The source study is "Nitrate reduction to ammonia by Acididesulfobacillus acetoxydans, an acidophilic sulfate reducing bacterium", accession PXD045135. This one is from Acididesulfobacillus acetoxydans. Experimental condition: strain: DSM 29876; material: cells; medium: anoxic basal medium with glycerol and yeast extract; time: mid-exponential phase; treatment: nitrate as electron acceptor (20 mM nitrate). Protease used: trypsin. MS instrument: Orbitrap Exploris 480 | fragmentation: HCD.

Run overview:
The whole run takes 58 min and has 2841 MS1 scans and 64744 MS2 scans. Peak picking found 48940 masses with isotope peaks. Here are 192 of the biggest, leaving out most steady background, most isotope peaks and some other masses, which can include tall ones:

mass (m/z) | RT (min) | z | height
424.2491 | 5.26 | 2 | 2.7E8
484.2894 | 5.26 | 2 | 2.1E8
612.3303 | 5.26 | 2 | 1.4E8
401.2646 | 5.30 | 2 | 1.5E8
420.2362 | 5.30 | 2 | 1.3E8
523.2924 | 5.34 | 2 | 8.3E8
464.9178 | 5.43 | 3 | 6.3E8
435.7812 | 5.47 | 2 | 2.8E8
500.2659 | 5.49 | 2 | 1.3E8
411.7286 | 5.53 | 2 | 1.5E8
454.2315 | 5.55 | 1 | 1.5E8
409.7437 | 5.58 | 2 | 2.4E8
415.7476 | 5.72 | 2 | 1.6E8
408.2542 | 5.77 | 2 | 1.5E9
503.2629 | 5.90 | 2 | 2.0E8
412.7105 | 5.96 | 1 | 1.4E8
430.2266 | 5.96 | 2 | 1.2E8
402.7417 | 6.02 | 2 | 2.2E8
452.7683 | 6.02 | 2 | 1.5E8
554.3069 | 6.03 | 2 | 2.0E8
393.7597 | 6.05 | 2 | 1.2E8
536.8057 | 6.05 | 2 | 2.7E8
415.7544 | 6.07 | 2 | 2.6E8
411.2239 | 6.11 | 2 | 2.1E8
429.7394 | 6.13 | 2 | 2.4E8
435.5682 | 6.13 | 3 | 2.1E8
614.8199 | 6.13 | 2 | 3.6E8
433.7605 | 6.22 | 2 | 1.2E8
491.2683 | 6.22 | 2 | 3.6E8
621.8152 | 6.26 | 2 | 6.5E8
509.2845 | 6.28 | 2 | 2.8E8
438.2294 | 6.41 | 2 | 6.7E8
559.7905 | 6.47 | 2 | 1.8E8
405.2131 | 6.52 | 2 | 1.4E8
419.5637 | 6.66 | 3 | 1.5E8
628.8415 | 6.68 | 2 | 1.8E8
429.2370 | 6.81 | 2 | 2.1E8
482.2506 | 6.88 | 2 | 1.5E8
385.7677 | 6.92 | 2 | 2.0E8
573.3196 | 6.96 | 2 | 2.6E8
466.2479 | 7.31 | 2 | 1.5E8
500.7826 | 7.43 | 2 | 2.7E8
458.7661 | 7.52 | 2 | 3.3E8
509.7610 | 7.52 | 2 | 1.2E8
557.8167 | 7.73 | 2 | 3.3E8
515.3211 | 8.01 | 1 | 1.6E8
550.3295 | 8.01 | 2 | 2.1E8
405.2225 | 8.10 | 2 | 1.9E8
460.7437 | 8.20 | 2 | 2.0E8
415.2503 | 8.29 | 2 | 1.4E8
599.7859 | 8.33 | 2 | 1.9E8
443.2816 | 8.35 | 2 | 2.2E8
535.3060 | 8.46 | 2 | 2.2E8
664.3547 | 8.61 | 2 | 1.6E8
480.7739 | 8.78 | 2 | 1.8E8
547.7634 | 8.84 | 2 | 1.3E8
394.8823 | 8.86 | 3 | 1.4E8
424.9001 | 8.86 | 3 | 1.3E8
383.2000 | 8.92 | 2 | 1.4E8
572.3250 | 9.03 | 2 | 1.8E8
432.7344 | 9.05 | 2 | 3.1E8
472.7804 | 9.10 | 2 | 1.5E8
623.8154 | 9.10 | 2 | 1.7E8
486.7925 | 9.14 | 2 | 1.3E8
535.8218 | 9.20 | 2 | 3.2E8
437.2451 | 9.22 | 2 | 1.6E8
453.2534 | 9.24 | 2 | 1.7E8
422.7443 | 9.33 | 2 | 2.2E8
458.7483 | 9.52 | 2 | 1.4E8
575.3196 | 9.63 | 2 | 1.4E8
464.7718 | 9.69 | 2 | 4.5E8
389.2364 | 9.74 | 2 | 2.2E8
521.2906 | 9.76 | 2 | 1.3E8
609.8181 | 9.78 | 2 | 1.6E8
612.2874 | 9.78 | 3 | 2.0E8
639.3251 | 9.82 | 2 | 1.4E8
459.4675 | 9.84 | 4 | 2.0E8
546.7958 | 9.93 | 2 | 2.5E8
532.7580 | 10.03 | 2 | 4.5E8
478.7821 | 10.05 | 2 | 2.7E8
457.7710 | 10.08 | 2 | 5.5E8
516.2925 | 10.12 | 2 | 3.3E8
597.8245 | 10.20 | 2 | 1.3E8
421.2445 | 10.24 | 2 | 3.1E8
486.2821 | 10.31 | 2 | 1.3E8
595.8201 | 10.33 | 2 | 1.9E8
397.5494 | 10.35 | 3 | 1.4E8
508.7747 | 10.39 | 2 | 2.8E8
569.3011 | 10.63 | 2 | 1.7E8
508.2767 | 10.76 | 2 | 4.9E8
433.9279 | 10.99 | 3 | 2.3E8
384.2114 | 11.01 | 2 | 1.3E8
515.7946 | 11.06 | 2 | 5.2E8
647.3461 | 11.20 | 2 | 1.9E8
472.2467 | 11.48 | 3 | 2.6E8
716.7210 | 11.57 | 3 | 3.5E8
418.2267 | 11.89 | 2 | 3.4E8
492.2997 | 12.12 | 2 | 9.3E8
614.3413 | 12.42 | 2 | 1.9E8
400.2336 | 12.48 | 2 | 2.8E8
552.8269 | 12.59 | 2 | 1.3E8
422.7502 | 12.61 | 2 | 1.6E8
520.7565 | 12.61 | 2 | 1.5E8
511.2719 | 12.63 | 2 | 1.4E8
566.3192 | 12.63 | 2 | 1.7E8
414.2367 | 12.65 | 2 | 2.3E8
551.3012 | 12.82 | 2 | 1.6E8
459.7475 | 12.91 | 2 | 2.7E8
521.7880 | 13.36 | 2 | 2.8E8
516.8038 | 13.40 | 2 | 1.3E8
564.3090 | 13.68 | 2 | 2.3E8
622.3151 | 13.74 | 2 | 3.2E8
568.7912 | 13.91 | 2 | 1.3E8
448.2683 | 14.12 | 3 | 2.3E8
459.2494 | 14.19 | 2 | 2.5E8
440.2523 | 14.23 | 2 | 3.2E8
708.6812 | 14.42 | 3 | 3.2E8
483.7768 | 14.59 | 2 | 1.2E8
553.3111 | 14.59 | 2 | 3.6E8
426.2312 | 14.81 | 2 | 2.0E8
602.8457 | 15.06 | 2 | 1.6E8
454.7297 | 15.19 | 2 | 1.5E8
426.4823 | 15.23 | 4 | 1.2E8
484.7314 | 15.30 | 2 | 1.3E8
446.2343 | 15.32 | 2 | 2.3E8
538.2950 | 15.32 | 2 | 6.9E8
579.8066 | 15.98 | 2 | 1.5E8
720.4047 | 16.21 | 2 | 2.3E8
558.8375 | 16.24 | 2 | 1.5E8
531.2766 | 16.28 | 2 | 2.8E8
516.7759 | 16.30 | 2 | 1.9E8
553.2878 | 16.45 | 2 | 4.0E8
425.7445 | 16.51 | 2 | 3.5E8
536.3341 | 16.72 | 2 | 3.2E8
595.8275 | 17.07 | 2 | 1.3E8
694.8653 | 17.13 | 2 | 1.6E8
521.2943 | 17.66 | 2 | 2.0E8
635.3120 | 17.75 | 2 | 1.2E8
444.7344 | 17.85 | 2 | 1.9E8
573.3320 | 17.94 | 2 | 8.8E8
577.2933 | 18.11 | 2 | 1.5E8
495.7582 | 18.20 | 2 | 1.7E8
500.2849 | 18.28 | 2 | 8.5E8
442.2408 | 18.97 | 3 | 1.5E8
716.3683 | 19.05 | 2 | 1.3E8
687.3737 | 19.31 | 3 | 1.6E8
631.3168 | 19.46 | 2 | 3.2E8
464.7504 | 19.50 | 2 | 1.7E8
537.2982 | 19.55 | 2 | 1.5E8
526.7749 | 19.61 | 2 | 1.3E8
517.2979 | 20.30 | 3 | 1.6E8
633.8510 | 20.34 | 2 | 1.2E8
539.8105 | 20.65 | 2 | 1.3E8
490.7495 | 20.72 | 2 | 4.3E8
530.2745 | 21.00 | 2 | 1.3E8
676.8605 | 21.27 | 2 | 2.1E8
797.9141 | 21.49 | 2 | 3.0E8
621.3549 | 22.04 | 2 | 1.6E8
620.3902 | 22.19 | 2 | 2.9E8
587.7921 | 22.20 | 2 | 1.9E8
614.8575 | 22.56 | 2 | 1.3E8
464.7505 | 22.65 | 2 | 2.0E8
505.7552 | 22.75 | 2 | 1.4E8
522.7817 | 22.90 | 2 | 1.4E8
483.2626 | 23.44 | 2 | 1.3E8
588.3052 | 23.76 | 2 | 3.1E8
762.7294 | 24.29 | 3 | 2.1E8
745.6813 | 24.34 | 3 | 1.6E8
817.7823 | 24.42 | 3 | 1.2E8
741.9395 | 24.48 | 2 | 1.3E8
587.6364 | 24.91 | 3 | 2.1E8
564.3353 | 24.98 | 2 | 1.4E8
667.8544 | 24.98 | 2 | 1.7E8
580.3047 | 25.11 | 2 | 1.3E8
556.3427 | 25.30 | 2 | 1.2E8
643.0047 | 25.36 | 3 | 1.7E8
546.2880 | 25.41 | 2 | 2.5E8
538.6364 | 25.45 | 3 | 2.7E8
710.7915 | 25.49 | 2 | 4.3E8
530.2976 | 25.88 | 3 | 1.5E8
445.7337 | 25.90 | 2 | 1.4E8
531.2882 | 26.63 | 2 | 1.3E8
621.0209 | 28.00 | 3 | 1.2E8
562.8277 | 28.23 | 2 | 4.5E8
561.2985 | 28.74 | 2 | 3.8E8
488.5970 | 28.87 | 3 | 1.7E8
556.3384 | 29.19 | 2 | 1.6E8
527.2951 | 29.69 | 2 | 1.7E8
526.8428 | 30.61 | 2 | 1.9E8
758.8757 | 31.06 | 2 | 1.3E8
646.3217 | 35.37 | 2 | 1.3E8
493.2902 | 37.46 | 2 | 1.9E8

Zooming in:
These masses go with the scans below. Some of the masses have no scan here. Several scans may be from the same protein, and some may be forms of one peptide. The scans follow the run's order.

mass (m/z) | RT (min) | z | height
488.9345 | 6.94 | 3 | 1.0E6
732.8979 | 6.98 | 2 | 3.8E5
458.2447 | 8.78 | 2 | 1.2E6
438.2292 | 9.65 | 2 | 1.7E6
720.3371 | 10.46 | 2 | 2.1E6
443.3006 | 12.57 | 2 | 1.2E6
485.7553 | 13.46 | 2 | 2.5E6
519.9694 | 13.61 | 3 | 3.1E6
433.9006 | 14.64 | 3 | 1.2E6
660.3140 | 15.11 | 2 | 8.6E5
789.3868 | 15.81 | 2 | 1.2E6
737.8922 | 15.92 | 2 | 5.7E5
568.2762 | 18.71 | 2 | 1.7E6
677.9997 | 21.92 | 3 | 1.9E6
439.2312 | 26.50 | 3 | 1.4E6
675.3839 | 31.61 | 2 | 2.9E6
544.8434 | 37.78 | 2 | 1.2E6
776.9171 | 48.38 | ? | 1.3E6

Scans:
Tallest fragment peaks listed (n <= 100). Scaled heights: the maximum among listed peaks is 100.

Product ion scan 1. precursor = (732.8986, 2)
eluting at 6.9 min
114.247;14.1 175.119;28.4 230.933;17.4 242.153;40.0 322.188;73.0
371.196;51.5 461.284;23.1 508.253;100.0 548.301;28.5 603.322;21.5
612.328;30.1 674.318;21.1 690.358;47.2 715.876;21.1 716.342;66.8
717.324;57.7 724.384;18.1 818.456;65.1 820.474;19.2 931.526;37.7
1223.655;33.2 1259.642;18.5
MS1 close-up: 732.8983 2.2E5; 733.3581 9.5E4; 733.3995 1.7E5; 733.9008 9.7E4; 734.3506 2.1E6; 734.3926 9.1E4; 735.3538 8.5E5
Fragment matches: 175.119 is y1; 461.284 is y4; 690.358 is y6; 818.456 is y7; 1223.655 is y10; 612.328 is y10++; 242.153 is b2; 371.196 is b3; 603.322 is y10-H2O++; 724.384 is p-NH3++
Match: LQEYIKNDKTGR
Conf.: 99%
Protein: BREX system P-loop protein BrxC (DEACI_0022, A0A8S0WR72)

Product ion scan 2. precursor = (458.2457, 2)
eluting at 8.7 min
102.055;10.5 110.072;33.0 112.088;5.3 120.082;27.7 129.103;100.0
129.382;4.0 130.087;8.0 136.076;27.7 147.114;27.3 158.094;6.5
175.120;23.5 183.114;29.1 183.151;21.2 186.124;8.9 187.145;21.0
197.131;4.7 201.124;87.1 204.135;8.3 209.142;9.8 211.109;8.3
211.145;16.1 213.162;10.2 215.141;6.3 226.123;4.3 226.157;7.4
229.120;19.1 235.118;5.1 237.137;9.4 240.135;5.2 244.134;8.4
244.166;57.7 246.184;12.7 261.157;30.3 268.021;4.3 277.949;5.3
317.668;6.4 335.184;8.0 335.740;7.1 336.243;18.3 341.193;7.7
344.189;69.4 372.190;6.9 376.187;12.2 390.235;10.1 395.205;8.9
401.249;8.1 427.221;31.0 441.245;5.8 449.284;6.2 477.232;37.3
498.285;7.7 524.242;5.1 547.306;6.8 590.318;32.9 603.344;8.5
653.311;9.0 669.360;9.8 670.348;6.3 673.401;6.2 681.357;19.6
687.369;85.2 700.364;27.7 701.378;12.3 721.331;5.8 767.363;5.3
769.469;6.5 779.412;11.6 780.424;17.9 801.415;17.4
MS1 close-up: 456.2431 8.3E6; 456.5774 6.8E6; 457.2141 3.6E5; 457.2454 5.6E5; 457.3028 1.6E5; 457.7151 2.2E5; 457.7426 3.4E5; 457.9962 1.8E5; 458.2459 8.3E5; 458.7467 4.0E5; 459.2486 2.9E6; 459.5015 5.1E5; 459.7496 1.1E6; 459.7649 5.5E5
Fragment matches: 147.114 is y1; 261.157 is y2; 376.187 is y3; 477.232 is y4; 590.318 is y5; 687.369 is y6; 344.189 is y6++; 229.120 is b2; 129.103 is y1-H2O; 130.087 is y1-NH3; 244.134 is y2-NH3; 669.360 is y6-H2O; 670.348 is y6-NH3; 335.184 is y6-H2O++; 211.109 is b2-H2O; 102.055 is a1; 201.124 is a2; 427.221 is internal PLTD
Match: EVPLTDNK
Conf.: 99%
Protein: Substrate binding domain of ABC-type glycine betaine transport system (DEACI_1283, A0A8S0X480)

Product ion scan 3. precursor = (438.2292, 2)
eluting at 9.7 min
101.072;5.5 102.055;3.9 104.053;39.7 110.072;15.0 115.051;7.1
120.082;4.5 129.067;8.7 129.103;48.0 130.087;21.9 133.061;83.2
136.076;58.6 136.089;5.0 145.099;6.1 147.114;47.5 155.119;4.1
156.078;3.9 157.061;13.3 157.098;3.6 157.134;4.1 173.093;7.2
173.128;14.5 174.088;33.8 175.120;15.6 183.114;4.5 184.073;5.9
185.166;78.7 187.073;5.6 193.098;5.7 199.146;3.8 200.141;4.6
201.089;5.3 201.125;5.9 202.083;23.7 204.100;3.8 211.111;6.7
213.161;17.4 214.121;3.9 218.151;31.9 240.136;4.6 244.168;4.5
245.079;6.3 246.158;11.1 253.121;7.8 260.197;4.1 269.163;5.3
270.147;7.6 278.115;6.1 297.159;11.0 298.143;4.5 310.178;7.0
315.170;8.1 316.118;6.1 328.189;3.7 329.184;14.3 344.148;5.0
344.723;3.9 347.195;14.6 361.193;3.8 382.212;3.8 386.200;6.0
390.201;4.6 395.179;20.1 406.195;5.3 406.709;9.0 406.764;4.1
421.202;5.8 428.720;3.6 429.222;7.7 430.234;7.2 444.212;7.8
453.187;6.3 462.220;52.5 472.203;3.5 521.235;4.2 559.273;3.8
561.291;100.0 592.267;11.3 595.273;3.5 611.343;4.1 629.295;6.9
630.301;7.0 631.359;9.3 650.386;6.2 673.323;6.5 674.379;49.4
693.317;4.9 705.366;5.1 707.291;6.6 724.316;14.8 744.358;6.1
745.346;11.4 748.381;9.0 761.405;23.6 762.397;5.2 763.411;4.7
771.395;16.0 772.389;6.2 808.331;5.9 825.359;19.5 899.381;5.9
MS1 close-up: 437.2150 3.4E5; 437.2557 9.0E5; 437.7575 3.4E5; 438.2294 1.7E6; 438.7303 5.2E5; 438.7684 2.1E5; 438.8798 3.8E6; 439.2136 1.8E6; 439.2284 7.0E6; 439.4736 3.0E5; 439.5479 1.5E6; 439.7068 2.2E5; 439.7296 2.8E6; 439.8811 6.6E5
Fragment matches: 147.114 is y1; 218.151 is y2; 347.195 is y3; 462.220 is y4; 561.291 is y5; 674.379 is y6; 761.405 is y7; 202.083 is b2; 315.170 is b3; 129.103 is y1-H2O; 130.087 is y1-NH3; 200.141 is y2-H2O; 201.125 is y2-NH3; 329.184 is y3-H2O; 444.212 is y4-H2O; 184.073 is b2-H2O; 297.159 is b3-H2O; 298.143 is b3-NH3; 174.088 is a2; 429.222 is p-H2O++; 316.118 is internal DEA; 328.189 is internal LVD; 344.148 is internal VDE; 102.055 is immonium E
Match: NSLVDEAK
Conf.: 99%
Protein: BREX system P-loop protein BrxC (DEACI_0022, A0A8S0WR72)

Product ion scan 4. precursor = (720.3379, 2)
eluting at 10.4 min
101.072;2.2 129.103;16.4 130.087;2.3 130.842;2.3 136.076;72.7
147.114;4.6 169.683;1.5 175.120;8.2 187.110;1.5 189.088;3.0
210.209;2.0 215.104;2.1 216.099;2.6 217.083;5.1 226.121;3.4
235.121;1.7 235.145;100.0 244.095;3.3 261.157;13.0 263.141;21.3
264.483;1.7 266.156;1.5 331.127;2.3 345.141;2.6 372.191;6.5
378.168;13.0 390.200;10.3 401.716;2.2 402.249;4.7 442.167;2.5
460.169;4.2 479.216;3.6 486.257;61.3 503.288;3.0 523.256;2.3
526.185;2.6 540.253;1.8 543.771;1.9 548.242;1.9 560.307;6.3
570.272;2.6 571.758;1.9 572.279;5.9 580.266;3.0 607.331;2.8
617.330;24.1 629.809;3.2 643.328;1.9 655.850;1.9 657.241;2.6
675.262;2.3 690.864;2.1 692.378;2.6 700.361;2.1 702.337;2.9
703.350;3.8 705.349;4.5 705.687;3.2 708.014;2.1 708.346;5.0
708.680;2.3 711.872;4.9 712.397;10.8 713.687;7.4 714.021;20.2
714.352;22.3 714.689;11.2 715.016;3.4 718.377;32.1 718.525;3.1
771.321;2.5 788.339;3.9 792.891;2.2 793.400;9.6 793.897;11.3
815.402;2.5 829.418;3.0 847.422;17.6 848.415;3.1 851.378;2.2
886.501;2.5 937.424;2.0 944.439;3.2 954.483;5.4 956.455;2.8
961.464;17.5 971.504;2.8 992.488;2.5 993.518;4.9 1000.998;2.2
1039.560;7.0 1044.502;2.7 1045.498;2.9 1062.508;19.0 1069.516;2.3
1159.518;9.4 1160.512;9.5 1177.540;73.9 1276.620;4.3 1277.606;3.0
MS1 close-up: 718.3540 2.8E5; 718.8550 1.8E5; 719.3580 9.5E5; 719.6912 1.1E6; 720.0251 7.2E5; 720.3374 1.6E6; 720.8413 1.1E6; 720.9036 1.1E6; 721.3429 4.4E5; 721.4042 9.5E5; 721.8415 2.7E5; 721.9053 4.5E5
Fragment matches: 147.114 is y1; 261.157 is y2; 390.200 is y3; 503.288 is y4; 560.307 is y5; 617.330 is y6; 718.377 is y7; 847.422 is y8; 961.464 is y9; 1062.508 is y10; 1177.540 is y11; 1276.620 is y12; 263.141 is b2; 378.168 is b3; 479.216 is b4; 129.103 is y1-H2O; 130.087 is y1-NH3; 372.191 is y3-H2O; 486.257 is y4-NH3; 700.361 is y7-H2O; 829.418 is y8-H2O; 944.439 is y9-NH3; 1044.502 is y10-H2O; 1160.512 is y11-NH3; 580.266 is y11-H2O++; 629.809 is y12-H2O++; 235.145 is a2; 187.110 is internal VD-CO; 189.088 is internal DT-CO; 215.104 is internal VD; 216.099 is internal TN; 217.083 is internal DT; 244.095 is internal NE; 331.127 is internal DTN; 345.141 is internal TNE; 460.169 is internal DTNE; 136.076 is immonium Y; 1045.498 is y10-H2O 13C
Match: YVDTNETGGIENK
Conf.: 99%
Protein: BREX system P-loop protein BrxC (DEACI_0022, A0A8S0WR72)

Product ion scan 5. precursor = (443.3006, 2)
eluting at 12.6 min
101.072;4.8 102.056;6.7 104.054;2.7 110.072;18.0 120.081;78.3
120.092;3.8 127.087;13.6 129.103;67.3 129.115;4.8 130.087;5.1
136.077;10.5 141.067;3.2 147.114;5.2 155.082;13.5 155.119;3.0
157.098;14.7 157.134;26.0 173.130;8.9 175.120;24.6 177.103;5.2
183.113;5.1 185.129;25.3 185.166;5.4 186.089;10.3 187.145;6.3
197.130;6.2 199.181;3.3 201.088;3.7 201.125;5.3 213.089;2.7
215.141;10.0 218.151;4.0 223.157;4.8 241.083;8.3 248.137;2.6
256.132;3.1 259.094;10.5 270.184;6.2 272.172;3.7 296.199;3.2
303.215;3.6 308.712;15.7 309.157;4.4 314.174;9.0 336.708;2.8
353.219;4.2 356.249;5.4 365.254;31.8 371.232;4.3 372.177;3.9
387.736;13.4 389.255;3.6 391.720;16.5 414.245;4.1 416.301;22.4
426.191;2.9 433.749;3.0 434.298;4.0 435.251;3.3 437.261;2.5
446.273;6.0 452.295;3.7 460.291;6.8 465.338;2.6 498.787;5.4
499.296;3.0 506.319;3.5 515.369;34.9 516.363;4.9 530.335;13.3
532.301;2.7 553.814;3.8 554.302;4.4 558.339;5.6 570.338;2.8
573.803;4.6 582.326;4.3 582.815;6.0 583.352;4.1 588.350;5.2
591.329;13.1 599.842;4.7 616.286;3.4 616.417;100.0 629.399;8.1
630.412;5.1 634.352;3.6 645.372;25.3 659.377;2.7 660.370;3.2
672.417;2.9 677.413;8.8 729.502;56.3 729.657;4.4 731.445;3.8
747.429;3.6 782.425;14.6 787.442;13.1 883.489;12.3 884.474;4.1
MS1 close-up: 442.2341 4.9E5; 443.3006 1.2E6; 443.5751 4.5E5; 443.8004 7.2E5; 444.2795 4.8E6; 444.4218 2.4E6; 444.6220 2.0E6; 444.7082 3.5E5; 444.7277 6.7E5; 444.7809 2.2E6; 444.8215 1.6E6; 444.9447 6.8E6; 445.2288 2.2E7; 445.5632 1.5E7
Fragment matches: 175.120 is y1; 303.215 is y2; 416.301 is y3; 515.369 is y4; 616.417 is y5; 308.712 is y5++; 729.502 is y6; 365.254 is y6++; 157.098 is b2; 270.184 is b3; 371.232 is b4; 356.249 is y6-H2O++; 353.219 is b4-H2O; 452.295 is b5-H2O; 129.103 is a2; 434.298 is p-H2O++; 129.115 is immonium R
Match: GVITVLKR
Conf.: 99%
Protein: BH0493 protein (DEACI_3303, A0A8S0WQH3)
Another precursor seems to contribute: FGQLTHGQATIR/3 at m/z 443.58, with 389.255 is y3; 460.291 is y4; 588.350 is y5; 645.372 is y6

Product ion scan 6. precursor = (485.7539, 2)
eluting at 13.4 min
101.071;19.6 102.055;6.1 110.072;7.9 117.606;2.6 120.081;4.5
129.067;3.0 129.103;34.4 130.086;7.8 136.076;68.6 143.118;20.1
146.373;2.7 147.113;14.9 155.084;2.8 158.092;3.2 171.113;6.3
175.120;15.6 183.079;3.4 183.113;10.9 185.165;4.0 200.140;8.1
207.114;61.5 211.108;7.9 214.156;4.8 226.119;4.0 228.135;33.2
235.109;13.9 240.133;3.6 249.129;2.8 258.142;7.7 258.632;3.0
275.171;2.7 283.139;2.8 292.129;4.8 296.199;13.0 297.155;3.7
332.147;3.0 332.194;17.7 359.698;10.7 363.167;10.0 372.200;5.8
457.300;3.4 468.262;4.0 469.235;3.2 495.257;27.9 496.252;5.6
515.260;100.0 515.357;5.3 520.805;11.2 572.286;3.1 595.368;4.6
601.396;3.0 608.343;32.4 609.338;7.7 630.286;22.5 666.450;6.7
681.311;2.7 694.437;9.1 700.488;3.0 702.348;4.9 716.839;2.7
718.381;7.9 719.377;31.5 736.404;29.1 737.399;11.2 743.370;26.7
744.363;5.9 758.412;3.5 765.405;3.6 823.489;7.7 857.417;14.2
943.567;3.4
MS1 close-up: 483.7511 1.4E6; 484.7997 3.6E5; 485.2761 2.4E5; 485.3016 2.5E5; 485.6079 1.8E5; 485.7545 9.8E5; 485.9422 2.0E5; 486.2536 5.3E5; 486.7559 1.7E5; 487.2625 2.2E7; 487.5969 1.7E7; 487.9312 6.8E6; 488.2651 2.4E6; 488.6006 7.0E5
Fragment matches: 147.113 is y1; 275.171 is y2; 332.194 is y3; 495.257 is y4; 608.343 is y5; 736.404 is y6; 235.109 is b2; 363.167 is b3; 129.103 is y1-H2O; 130.086 is y1-NH3; 258.142 is y2-NH3; 719.377 is y6-NH3; 207.114 is a2; 101.071 is immonium Q; 136.076 is immonium Y
Match: AYQLYGQK
Conf.: 99%
Protein: BREX system P-loop protein BrxC (DEACI_0022, A0A8S0WR72)

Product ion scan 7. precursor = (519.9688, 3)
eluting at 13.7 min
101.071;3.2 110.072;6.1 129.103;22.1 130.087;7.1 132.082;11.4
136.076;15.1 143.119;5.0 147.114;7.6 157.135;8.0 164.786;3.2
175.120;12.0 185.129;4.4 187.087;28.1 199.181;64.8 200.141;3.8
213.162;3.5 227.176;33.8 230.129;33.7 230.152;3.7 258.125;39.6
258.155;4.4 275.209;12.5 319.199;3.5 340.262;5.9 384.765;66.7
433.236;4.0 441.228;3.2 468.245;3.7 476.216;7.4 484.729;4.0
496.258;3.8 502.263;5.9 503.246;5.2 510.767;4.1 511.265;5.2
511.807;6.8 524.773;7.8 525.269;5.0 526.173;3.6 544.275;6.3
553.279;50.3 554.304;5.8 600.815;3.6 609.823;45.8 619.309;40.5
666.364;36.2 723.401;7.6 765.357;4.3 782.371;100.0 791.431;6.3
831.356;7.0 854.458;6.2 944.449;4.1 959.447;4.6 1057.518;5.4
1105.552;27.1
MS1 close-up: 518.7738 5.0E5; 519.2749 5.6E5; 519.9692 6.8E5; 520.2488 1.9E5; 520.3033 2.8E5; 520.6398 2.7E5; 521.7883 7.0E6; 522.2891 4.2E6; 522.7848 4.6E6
Fragment matches: 147.114 is y1; 275.209 is y2; 791.431 is y7; 496.258 is y9++; 524.773 is y10++; 1105.552 is y11; 553.279 is y11++; 609.823 is y12++; 666.364 is y13++; 227.176 is b2; 340.262 is b3; 129.103 is y1-H2O; 130.087 is y1-NH3; 544.275 is y11-H2O++; 600.815 is y12-H2O++; 199.181 is a2
Match: LLIIGGAEDKTGDKK
Conf.: 99%
Protein: Cyanophycinase (DEACI_0519, A0A8S0Y1S4)

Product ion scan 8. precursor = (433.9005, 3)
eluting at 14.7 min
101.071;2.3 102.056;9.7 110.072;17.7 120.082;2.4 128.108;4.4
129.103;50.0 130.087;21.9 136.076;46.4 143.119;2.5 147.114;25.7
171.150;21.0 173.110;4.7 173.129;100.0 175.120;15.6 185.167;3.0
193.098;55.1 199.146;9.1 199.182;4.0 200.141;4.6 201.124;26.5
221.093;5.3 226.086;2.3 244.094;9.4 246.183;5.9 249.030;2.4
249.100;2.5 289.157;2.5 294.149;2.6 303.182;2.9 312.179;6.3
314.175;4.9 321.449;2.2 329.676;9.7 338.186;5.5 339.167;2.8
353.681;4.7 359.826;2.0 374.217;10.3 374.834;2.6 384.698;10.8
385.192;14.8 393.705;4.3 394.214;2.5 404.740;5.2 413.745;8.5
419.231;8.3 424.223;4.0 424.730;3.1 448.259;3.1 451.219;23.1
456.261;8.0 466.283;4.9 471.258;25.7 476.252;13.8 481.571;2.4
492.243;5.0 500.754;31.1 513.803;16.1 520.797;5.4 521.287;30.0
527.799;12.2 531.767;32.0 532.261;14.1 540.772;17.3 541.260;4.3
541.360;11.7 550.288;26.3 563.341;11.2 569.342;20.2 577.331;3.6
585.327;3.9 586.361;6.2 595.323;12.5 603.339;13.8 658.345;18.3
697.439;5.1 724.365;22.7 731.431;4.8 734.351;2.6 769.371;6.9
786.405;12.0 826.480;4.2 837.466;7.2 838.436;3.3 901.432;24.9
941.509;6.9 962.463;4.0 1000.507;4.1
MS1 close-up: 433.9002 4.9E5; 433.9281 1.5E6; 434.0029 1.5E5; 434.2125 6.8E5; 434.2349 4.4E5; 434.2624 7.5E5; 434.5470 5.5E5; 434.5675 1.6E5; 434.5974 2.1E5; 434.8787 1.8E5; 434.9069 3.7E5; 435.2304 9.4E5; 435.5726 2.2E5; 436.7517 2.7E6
Fragment matches: 175.120 is y1; 303.182 is y2; 374.217 is y3; 521.287 is y4; 658.345 is y5; 329.676 is y5++; 786.405 is y6; 393.705 is y6++; 901.432 is y7; 451.219 is y7++; 1000.507 is y8; 500.754 is y8++; 550.288 is y9++; 201.124 is b2; 769.371 is y6-NH3; 385.192 is y6-NH3++; 492.243 is y8-NH3++; 173.129 is a2; 314.175 is internal VVD; 101.071 is immonium Q; 110.072 is immonium H; 120.082 is immonium F
Match: SIVVDQHFAQR
Conf.: 99%
Protein: Cyanophycinase (DEACI_0519, A0A8S0Y1S4)
Another precursor seems to contribute: IREGLKEDIVK/3 at m/z 433.93, with 147.114 is y1; 246.183 is y2; 456.261 is b4; 569.342 is b5; 603.339 is y5; 697.439 is b6; 731.431 is y6; 826.480 is b7; 941.509 is b8

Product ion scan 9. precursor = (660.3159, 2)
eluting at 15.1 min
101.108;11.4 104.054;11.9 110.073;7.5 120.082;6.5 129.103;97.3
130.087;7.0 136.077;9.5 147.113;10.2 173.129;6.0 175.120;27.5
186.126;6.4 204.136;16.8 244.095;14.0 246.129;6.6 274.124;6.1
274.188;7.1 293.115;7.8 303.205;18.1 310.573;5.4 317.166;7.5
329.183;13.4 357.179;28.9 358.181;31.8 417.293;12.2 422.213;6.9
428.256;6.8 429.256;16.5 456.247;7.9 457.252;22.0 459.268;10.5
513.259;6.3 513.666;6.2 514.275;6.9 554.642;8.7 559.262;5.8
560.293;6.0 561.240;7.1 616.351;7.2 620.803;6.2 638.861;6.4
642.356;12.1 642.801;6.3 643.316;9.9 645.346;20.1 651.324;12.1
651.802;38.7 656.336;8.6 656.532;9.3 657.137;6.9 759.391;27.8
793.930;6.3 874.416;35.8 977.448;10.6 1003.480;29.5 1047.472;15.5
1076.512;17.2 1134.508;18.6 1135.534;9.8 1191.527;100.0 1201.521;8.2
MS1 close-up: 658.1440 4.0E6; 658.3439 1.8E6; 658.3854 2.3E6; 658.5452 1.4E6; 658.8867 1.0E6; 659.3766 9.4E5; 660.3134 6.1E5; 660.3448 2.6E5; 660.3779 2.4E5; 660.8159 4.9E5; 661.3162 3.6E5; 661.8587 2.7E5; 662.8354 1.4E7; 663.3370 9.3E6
Fragment matches: 175.120 is y1; 274.188 is y2; 459.268 is y4; 645.346 is y5; 759.391 is y6; 874.416 is y7; 1003.480 is y8; 1134.508 is y9; 1191.527 is y10; 186.126 is b2; 317.166 is b3; 561.240 is b5; 101.108 is a1; 651.802 is p-NH3++; 104.054 is immonium M
Match: KGMEDNWNAVR
Conf.: 99%
Protein: BREX system P-loop protein BrxC (DEACI_0022, A0A8S0WR72)

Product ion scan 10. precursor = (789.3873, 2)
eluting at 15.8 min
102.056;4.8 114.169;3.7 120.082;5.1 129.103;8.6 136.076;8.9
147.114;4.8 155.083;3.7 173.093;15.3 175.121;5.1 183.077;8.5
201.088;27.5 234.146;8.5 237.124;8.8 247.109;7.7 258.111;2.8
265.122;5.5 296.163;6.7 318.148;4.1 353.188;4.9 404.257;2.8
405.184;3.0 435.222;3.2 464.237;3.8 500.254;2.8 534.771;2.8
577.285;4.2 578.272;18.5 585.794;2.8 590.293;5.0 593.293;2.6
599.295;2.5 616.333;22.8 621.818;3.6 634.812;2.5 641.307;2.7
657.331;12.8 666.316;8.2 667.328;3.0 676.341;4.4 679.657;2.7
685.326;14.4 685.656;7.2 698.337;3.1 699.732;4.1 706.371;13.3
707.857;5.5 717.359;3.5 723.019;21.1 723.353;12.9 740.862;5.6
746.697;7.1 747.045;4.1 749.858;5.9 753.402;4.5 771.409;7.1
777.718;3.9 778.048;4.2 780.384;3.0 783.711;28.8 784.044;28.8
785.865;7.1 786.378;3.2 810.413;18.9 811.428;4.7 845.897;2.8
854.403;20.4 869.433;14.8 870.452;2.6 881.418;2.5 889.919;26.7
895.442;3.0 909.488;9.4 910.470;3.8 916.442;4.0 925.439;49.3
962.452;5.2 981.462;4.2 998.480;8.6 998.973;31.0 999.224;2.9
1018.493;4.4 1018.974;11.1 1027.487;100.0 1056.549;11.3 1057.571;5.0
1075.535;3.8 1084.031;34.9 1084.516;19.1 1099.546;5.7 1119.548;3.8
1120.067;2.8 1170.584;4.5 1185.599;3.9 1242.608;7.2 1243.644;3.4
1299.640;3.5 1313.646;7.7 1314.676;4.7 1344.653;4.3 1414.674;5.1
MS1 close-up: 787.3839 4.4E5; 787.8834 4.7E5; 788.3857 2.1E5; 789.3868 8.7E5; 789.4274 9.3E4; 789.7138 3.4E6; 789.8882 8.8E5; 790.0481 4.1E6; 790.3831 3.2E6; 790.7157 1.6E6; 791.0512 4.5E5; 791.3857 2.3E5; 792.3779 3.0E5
Fragment matches: 147.114 is y1; 234.146 is y2; 404.257 is y4; 616.333 is y6; 753.402 is y7; 810.413 is y8; 909.488 is y9; 1056.549 is y10; 1185.599 is y11; 593.293 is y11++; 1242.608 is y12; 621.818 is y12++; 1313.646 is y13; 657.331 is y13++; 1414.674 is y14; 707.857 is y14++; 265.122 is b2; 962.452 is b9; 1344.653 is b13; 129.103 is y1-H2O; 599.295 is y6-NH3; 247.109 is b2-H2O; 318.148 is b3-H2O; 237.124 is a2; 780.384 is p-H2O++; 102.056 is immonium E; 120.082 is immonium F; 136.076 is immonium Y
Match: YTAGEFVGHPDAVSK
Conf.: 99%
Protein: Substrate binding domain of ABC-type glycine betaine transport system (DEACI_1283, A0A8S0X480)
Another precursor seems to contribute: EALGFAAHRDEATEYKNMSAR/3 at m/z 789.71, with 175.121 is y1; 201.088 is b2; 578.272 is y5; 706.371 is y6; 869.433 is y7; 998.480 is y8

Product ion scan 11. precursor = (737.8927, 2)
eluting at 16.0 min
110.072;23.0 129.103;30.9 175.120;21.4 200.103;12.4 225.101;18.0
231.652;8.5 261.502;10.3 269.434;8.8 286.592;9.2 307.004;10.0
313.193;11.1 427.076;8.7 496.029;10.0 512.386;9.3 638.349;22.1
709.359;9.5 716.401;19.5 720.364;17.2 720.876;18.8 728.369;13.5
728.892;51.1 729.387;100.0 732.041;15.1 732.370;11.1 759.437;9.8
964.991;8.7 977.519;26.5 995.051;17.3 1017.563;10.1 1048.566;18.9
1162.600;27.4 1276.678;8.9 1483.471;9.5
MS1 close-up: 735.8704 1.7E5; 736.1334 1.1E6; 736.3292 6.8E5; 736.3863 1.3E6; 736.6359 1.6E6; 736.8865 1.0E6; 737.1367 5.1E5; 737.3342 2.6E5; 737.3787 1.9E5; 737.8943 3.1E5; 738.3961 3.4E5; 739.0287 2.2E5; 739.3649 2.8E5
Fragment matches: 175.120 is y1; 716.401 is y6; 977.519 is y8; 1048.566 is y9; 1162.600 is y10; 638.349 is y11++; 200.103 is b2; 313.193 is b3; 728.892 is p-H2O++; 729.387 is p-NH3++
Match: QALNANFKNDALR
Conf.: 99%
Protein: BREX system P-loop protein BrxC (DEACI_0022, A0A8S0WR72)

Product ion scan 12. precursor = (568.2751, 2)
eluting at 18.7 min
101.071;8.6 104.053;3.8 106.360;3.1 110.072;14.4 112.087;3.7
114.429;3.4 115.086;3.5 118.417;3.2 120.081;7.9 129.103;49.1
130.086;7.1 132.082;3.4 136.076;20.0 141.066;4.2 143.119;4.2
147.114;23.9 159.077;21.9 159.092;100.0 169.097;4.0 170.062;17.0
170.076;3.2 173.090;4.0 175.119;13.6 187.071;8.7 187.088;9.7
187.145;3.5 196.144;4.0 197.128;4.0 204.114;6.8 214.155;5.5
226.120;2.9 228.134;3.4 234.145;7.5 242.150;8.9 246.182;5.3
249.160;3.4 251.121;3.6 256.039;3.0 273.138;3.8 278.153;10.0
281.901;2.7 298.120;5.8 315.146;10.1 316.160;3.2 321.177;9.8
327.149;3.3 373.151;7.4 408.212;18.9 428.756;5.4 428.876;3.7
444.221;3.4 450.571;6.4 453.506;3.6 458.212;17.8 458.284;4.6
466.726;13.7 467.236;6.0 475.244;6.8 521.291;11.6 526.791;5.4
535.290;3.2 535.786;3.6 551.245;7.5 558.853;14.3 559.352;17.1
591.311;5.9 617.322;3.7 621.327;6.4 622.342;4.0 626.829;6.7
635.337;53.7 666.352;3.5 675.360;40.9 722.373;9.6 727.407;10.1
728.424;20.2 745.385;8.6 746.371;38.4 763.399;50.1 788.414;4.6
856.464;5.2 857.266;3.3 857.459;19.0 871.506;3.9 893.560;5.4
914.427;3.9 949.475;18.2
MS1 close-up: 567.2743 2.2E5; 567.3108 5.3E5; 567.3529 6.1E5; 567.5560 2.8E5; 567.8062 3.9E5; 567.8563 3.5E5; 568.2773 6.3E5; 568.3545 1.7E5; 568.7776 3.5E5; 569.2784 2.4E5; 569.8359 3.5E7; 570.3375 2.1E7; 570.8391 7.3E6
Fragment matches: 147.114 is y1; 234.145 is y2; 321.177 is y3; 408.212 is y4; 521.291 is y5; 635.337 is y6; 763.399 is y7; 949.475 is y8; 475.244 is y8++; 187.071 is b2; 373.151 is b3; 129.103 is y1-H2O; 130.086 is y1-NH3; 617.322 is y6-H2O; 745.385 is y7-H2O; 746.371 is y7-NH3; 466.726 is y8-NH3++; 159.077 is a2; 228.134 is internal NL; 315.146 is internal WQ; 101.071 is immonium Q; 159.092 is immonium W
Match: DAWQNLSSSK
Conf.: 99%
Protein: BREX system P-loop protein BrxC (DEACI_0022, A0A8S0WR72)

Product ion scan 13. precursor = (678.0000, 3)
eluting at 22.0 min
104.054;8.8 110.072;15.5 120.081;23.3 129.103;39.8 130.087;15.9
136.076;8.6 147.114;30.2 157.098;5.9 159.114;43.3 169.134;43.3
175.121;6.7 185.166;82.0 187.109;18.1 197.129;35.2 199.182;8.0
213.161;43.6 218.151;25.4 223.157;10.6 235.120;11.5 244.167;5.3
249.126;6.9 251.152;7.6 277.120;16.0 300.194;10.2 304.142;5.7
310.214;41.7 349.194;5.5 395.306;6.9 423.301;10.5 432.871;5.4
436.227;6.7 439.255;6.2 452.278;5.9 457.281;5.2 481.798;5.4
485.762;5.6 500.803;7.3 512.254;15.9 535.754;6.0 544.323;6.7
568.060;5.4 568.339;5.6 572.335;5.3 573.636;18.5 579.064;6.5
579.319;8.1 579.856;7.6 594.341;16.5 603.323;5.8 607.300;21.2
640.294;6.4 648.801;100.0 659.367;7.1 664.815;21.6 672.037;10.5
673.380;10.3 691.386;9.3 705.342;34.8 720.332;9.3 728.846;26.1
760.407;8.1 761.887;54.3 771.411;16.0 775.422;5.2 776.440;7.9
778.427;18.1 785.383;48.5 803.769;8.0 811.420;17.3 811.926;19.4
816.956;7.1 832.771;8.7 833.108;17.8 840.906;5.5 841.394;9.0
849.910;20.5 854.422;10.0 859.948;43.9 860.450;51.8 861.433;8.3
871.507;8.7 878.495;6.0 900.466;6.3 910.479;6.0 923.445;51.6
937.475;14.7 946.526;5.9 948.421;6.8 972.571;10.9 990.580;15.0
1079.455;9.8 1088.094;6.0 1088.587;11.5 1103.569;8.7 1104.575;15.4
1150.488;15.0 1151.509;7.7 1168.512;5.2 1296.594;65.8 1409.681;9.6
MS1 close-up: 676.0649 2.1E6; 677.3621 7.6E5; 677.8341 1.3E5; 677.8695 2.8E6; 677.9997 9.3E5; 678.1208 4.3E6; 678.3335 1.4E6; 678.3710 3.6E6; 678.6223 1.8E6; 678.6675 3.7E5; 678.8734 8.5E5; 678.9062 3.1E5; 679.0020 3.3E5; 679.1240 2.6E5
Fragment matches: 175.121 is y1; 436.227 is y7++; 485.762 is y8++; 607.300 is y10++; 664.815 is y11++; 728.846 is y12++; 785.383 is y13++; 849.910 is y14++; 923.445 is y15++; 187.109 is b2; 854.422 is y7-NH3; 720.332 is y12-NH3++; 840.906 is y14-H2O++; 841.394 is y14-NH3++; 159.114 is a2; 120.081 is immonium F
Match: SVFELQDNEVPNEERAR
Conf.: 99%
Protein: BREX system P-loop protein BrxC (DEACI_0022, A0A8S0WR72)
Another precursor seems to contribute: LVSPHGGKLTPVLLPESERADYMAK/4 at m/z 677.87, with 147.114 is y1; 213.161 is b2; 218.151 is y2; 300.194 is b3; 349.194 is y3; 512.254 is y4; 990.580 is b10; 1296.594 is y11; 1409.681 is y12

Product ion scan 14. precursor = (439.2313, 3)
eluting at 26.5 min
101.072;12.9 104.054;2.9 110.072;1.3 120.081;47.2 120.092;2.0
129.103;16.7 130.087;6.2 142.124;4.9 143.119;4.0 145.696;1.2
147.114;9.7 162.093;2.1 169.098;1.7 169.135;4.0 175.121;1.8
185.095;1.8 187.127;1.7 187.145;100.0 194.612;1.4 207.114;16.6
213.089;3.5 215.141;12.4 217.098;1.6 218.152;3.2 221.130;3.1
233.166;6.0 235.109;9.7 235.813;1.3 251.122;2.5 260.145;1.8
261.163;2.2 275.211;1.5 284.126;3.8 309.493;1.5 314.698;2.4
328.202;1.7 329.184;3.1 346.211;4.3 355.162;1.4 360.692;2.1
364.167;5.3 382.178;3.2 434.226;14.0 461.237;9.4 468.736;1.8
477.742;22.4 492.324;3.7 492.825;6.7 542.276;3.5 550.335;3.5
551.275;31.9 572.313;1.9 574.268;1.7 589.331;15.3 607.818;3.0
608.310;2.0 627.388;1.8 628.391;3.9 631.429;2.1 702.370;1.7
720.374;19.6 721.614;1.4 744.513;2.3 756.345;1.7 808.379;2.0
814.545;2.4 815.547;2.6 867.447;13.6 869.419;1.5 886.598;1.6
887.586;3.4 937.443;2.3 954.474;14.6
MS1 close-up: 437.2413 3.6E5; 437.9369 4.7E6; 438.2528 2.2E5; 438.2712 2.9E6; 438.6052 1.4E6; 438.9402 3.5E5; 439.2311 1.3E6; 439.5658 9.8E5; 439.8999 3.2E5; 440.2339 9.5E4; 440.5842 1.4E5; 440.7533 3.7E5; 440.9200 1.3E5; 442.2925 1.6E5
Fragment matches: 147.114 is y1; 218.152 is y2; 346.211 is y3; 461.237 is y4; 589.331 is y5; 720.374 is y6; 360.692 is y6++; 867.447 is y7; 434.226 is y7++; 954.474 is y8; 477.742 is y8++; 551.275 is y9++; 607.818 is y10++; 215.141 is b2; 129.103 is y1-H2O; 130.087 is y1-NH3; 328.202 is y3-H2O; 329.184 is y3-NH3; 572.313 is y5-NH3; 702.370 is y6-H2O; 937.443 is y8-NH3; 468.736 is y8-H2O++; 542.276 is y9-H2O++; 187.145 is a2; 207.114 is internal FS-CO; 217.098 is internal FS-H2O; 233.166 is internal LF-CO; 235.109 is internal FS; 260.145 is internal MK; 261.163 is internal LF; 364.167 is internal FSF-H2O; 382.178 is internal FSF; 101.072 is immonium Q; 104.054 is immonium M; 120.081 is immonium F
Match: TLFSFMKDQAK
Conf.: 99%
Protein: BREX system P-loop protein BrxC (DEACI_0022, A0A8S0WR72)

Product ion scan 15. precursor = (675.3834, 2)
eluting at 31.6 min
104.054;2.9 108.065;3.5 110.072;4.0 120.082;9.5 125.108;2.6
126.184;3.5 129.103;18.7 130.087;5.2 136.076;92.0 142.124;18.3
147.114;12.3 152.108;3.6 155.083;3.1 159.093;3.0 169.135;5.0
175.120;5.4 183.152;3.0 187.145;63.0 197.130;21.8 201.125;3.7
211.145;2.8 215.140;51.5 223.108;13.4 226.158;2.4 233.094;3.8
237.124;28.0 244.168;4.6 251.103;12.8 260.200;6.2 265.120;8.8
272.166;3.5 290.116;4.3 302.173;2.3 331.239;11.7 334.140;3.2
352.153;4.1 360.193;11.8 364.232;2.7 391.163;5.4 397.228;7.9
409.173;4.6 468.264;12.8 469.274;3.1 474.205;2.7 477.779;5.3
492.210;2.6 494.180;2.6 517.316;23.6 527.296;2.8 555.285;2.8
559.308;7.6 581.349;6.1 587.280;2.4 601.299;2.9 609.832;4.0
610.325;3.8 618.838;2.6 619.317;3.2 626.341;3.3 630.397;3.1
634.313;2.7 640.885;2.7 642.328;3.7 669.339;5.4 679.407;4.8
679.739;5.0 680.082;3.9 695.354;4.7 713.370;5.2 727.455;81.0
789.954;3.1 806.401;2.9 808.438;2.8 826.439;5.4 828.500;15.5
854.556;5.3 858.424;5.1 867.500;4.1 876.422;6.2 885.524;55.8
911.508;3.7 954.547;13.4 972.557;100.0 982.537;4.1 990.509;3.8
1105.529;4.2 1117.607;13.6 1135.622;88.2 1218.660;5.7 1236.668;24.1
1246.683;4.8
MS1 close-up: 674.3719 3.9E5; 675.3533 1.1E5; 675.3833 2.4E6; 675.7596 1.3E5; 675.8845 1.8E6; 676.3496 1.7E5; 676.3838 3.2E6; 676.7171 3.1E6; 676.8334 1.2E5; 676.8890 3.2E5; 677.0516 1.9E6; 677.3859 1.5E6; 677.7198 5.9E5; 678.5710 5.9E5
Fragment matches: 147.114 is y1; 260.200 is y2; 331.239 is y3; 517.316 is y4; 630.397 is y5; 727.455 is y6; 364.232 is y6++; 828.500 is y7; 885.524 is y8; 972.557 is y9; 1135.622 is y10; 1236.668 is y11; 618.838 is y11++; 215.140 is b2; 129.103 is y1-H2O; 130.087 is y1-NH3; 954.547 is y9-H2O; 477.779 is y9-H2O++; 1117.607 is y10-H2O; 559.308 is y10-H2O++; 1218.660 is y11-H2O; 609.832 is y11-H2O++; 610.325 is y11-NH3++; 197.130 is b2-H2O; 360.193 is b3-H2O; 187.145 is a2; 183.152 is internal PL-CO; 211.145 is internal PL; 223.108 is internal YS-CO; 233.094 is internal YS-H2O; 237.124 is internal TY-CO; 251.103 is internal YS; 265.120 is internal TY; 334.140 is internal TYS-H2O; 352.153 is internal TYS; 397.228 is internal PLW; 409.173 is internal TYSG; 468.264 is internal PLWA; 581.349 is internal PLWAL; 136.076 is immonium Y; 159.093 is immonium W
Match: ITYSGTPLWALK
Conf.: 99%
Protein: BREX system P-loop protein BrxC (DEACI_0022, A0A8S0WR72)

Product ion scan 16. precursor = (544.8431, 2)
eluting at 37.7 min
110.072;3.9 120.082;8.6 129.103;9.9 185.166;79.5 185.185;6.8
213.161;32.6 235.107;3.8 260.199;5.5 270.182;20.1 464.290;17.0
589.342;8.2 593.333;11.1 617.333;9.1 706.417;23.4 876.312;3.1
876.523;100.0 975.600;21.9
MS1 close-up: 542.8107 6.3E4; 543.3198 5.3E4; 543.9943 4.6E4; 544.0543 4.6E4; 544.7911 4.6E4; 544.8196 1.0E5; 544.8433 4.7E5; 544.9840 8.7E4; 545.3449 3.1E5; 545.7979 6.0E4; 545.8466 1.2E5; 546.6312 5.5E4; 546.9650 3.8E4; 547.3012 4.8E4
Fragment matches: 260.199 is y2; 464.290 is y4; 593.333 is y5; 706.417 is y6; 876.523 is y8; 975.600 is y9; 213.161 is b2; 270.182 is b3; 129.103 is y1-H2O; 185.166 is a2; 120.082 is immonium F
Match: IVGLIEGFLK
Conf.: 99%
Protein: BREX system P-loop protein BrxC (DEACI_0022, A0A8S0WR72)

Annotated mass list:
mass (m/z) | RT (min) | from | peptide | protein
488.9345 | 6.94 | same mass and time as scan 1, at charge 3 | LQEYIKNDKTGR | BREX system P-loop protein BrxC (A0A8S0WR72)
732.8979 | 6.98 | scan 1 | LQEYIKNDKTGR | BREX system P-loop protein BrxC (A0A8S0WR72)
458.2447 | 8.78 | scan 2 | EVPLTDNK | Substrate binding domain of ABC-type glycine betaine transport system (A0A8S0X480)
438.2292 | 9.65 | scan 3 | NSLVDEAK | BREX system P-loop protein BrxC (A0A8S0WR72)
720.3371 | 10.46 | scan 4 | YVDTNETGGIENK | BREX system P-loop protein BrxC (A0A8S0WR72)
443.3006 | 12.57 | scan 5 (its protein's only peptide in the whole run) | GVITVLKR | BH0493 protein (A0A8S0WQH3) (rests on one peptide)
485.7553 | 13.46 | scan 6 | AYQLYGQK | BREX system P-loop protein BrxC (A0A8S0WR72)
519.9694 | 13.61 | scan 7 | LLIIGGAEDKTGDKK | Cyanophycinase (A0A8S0Y1S4)
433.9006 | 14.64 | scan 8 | SIVVDQHFAQR | Cyanophycinase (A0A8S0Y1S4)
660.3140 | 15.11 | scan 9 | KGMEDNWNAVR | BREX system P-loop protein BrxC (A0A8S0WR72)
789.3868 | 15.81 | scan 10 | YTAGEFVGHPDAVSK | Substrate binding domain of ABC-type glycine betaine transport system (A0A8S0X480)
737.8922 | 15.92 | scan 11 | QALNANFKNDALR | BREX system P-loop protein BrxC (A0A8S0WR72)
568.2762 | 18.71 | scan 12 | DAWQNLSSSK | BREX system P-loop protein BrxC (A0A8S0WR72)
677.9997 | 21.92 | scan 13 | SVFELQDNEVPNEERAR | BREX system P-loop protein BrxC (A0A8S0WR72)
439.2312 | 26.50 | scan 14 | TLFSFMKDQAK | BREX system P-loop protein BrxC (A0A8S0WR72)
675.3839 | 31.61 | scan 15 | ITYSGTPLWALK | BREX system P-loop protein BrxC (A0A8S0WR72)
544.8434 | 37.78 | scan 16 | IVGLIEGFLK | BREX system P-loop protein BrxC (A0A8S0WR72)
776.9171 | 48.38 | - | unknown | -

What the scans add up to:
- Scans 1, 3, 4, 6, 9, 11, 12, 13, 14, 15 and 16: 11 peptides of BREX system P-loop protein BrxC (DEACI_0022, A0A8S0WR72). These scans cover residues 159-166, 332-342, 392-402, 450-457, 645-656, 920-936, 943-967, 1008-1020, 1162-1171 and 1348-1357 of its 1400 residues.
- Scans 2 and 10: 2 peptides of Substrate binding domain of ABC-type glycine betaine transport system (DEACI_1283, A0A8S0X480). These scans cover residues 116-130 and 243-250 of its 316 residues.
- Scans 7 and 8: 2 peptides of Cyanophycinase (DEACI_0519, A0A8S0Y1S4). These scans cover residues 9-23 and 164-174 of its 266 residues.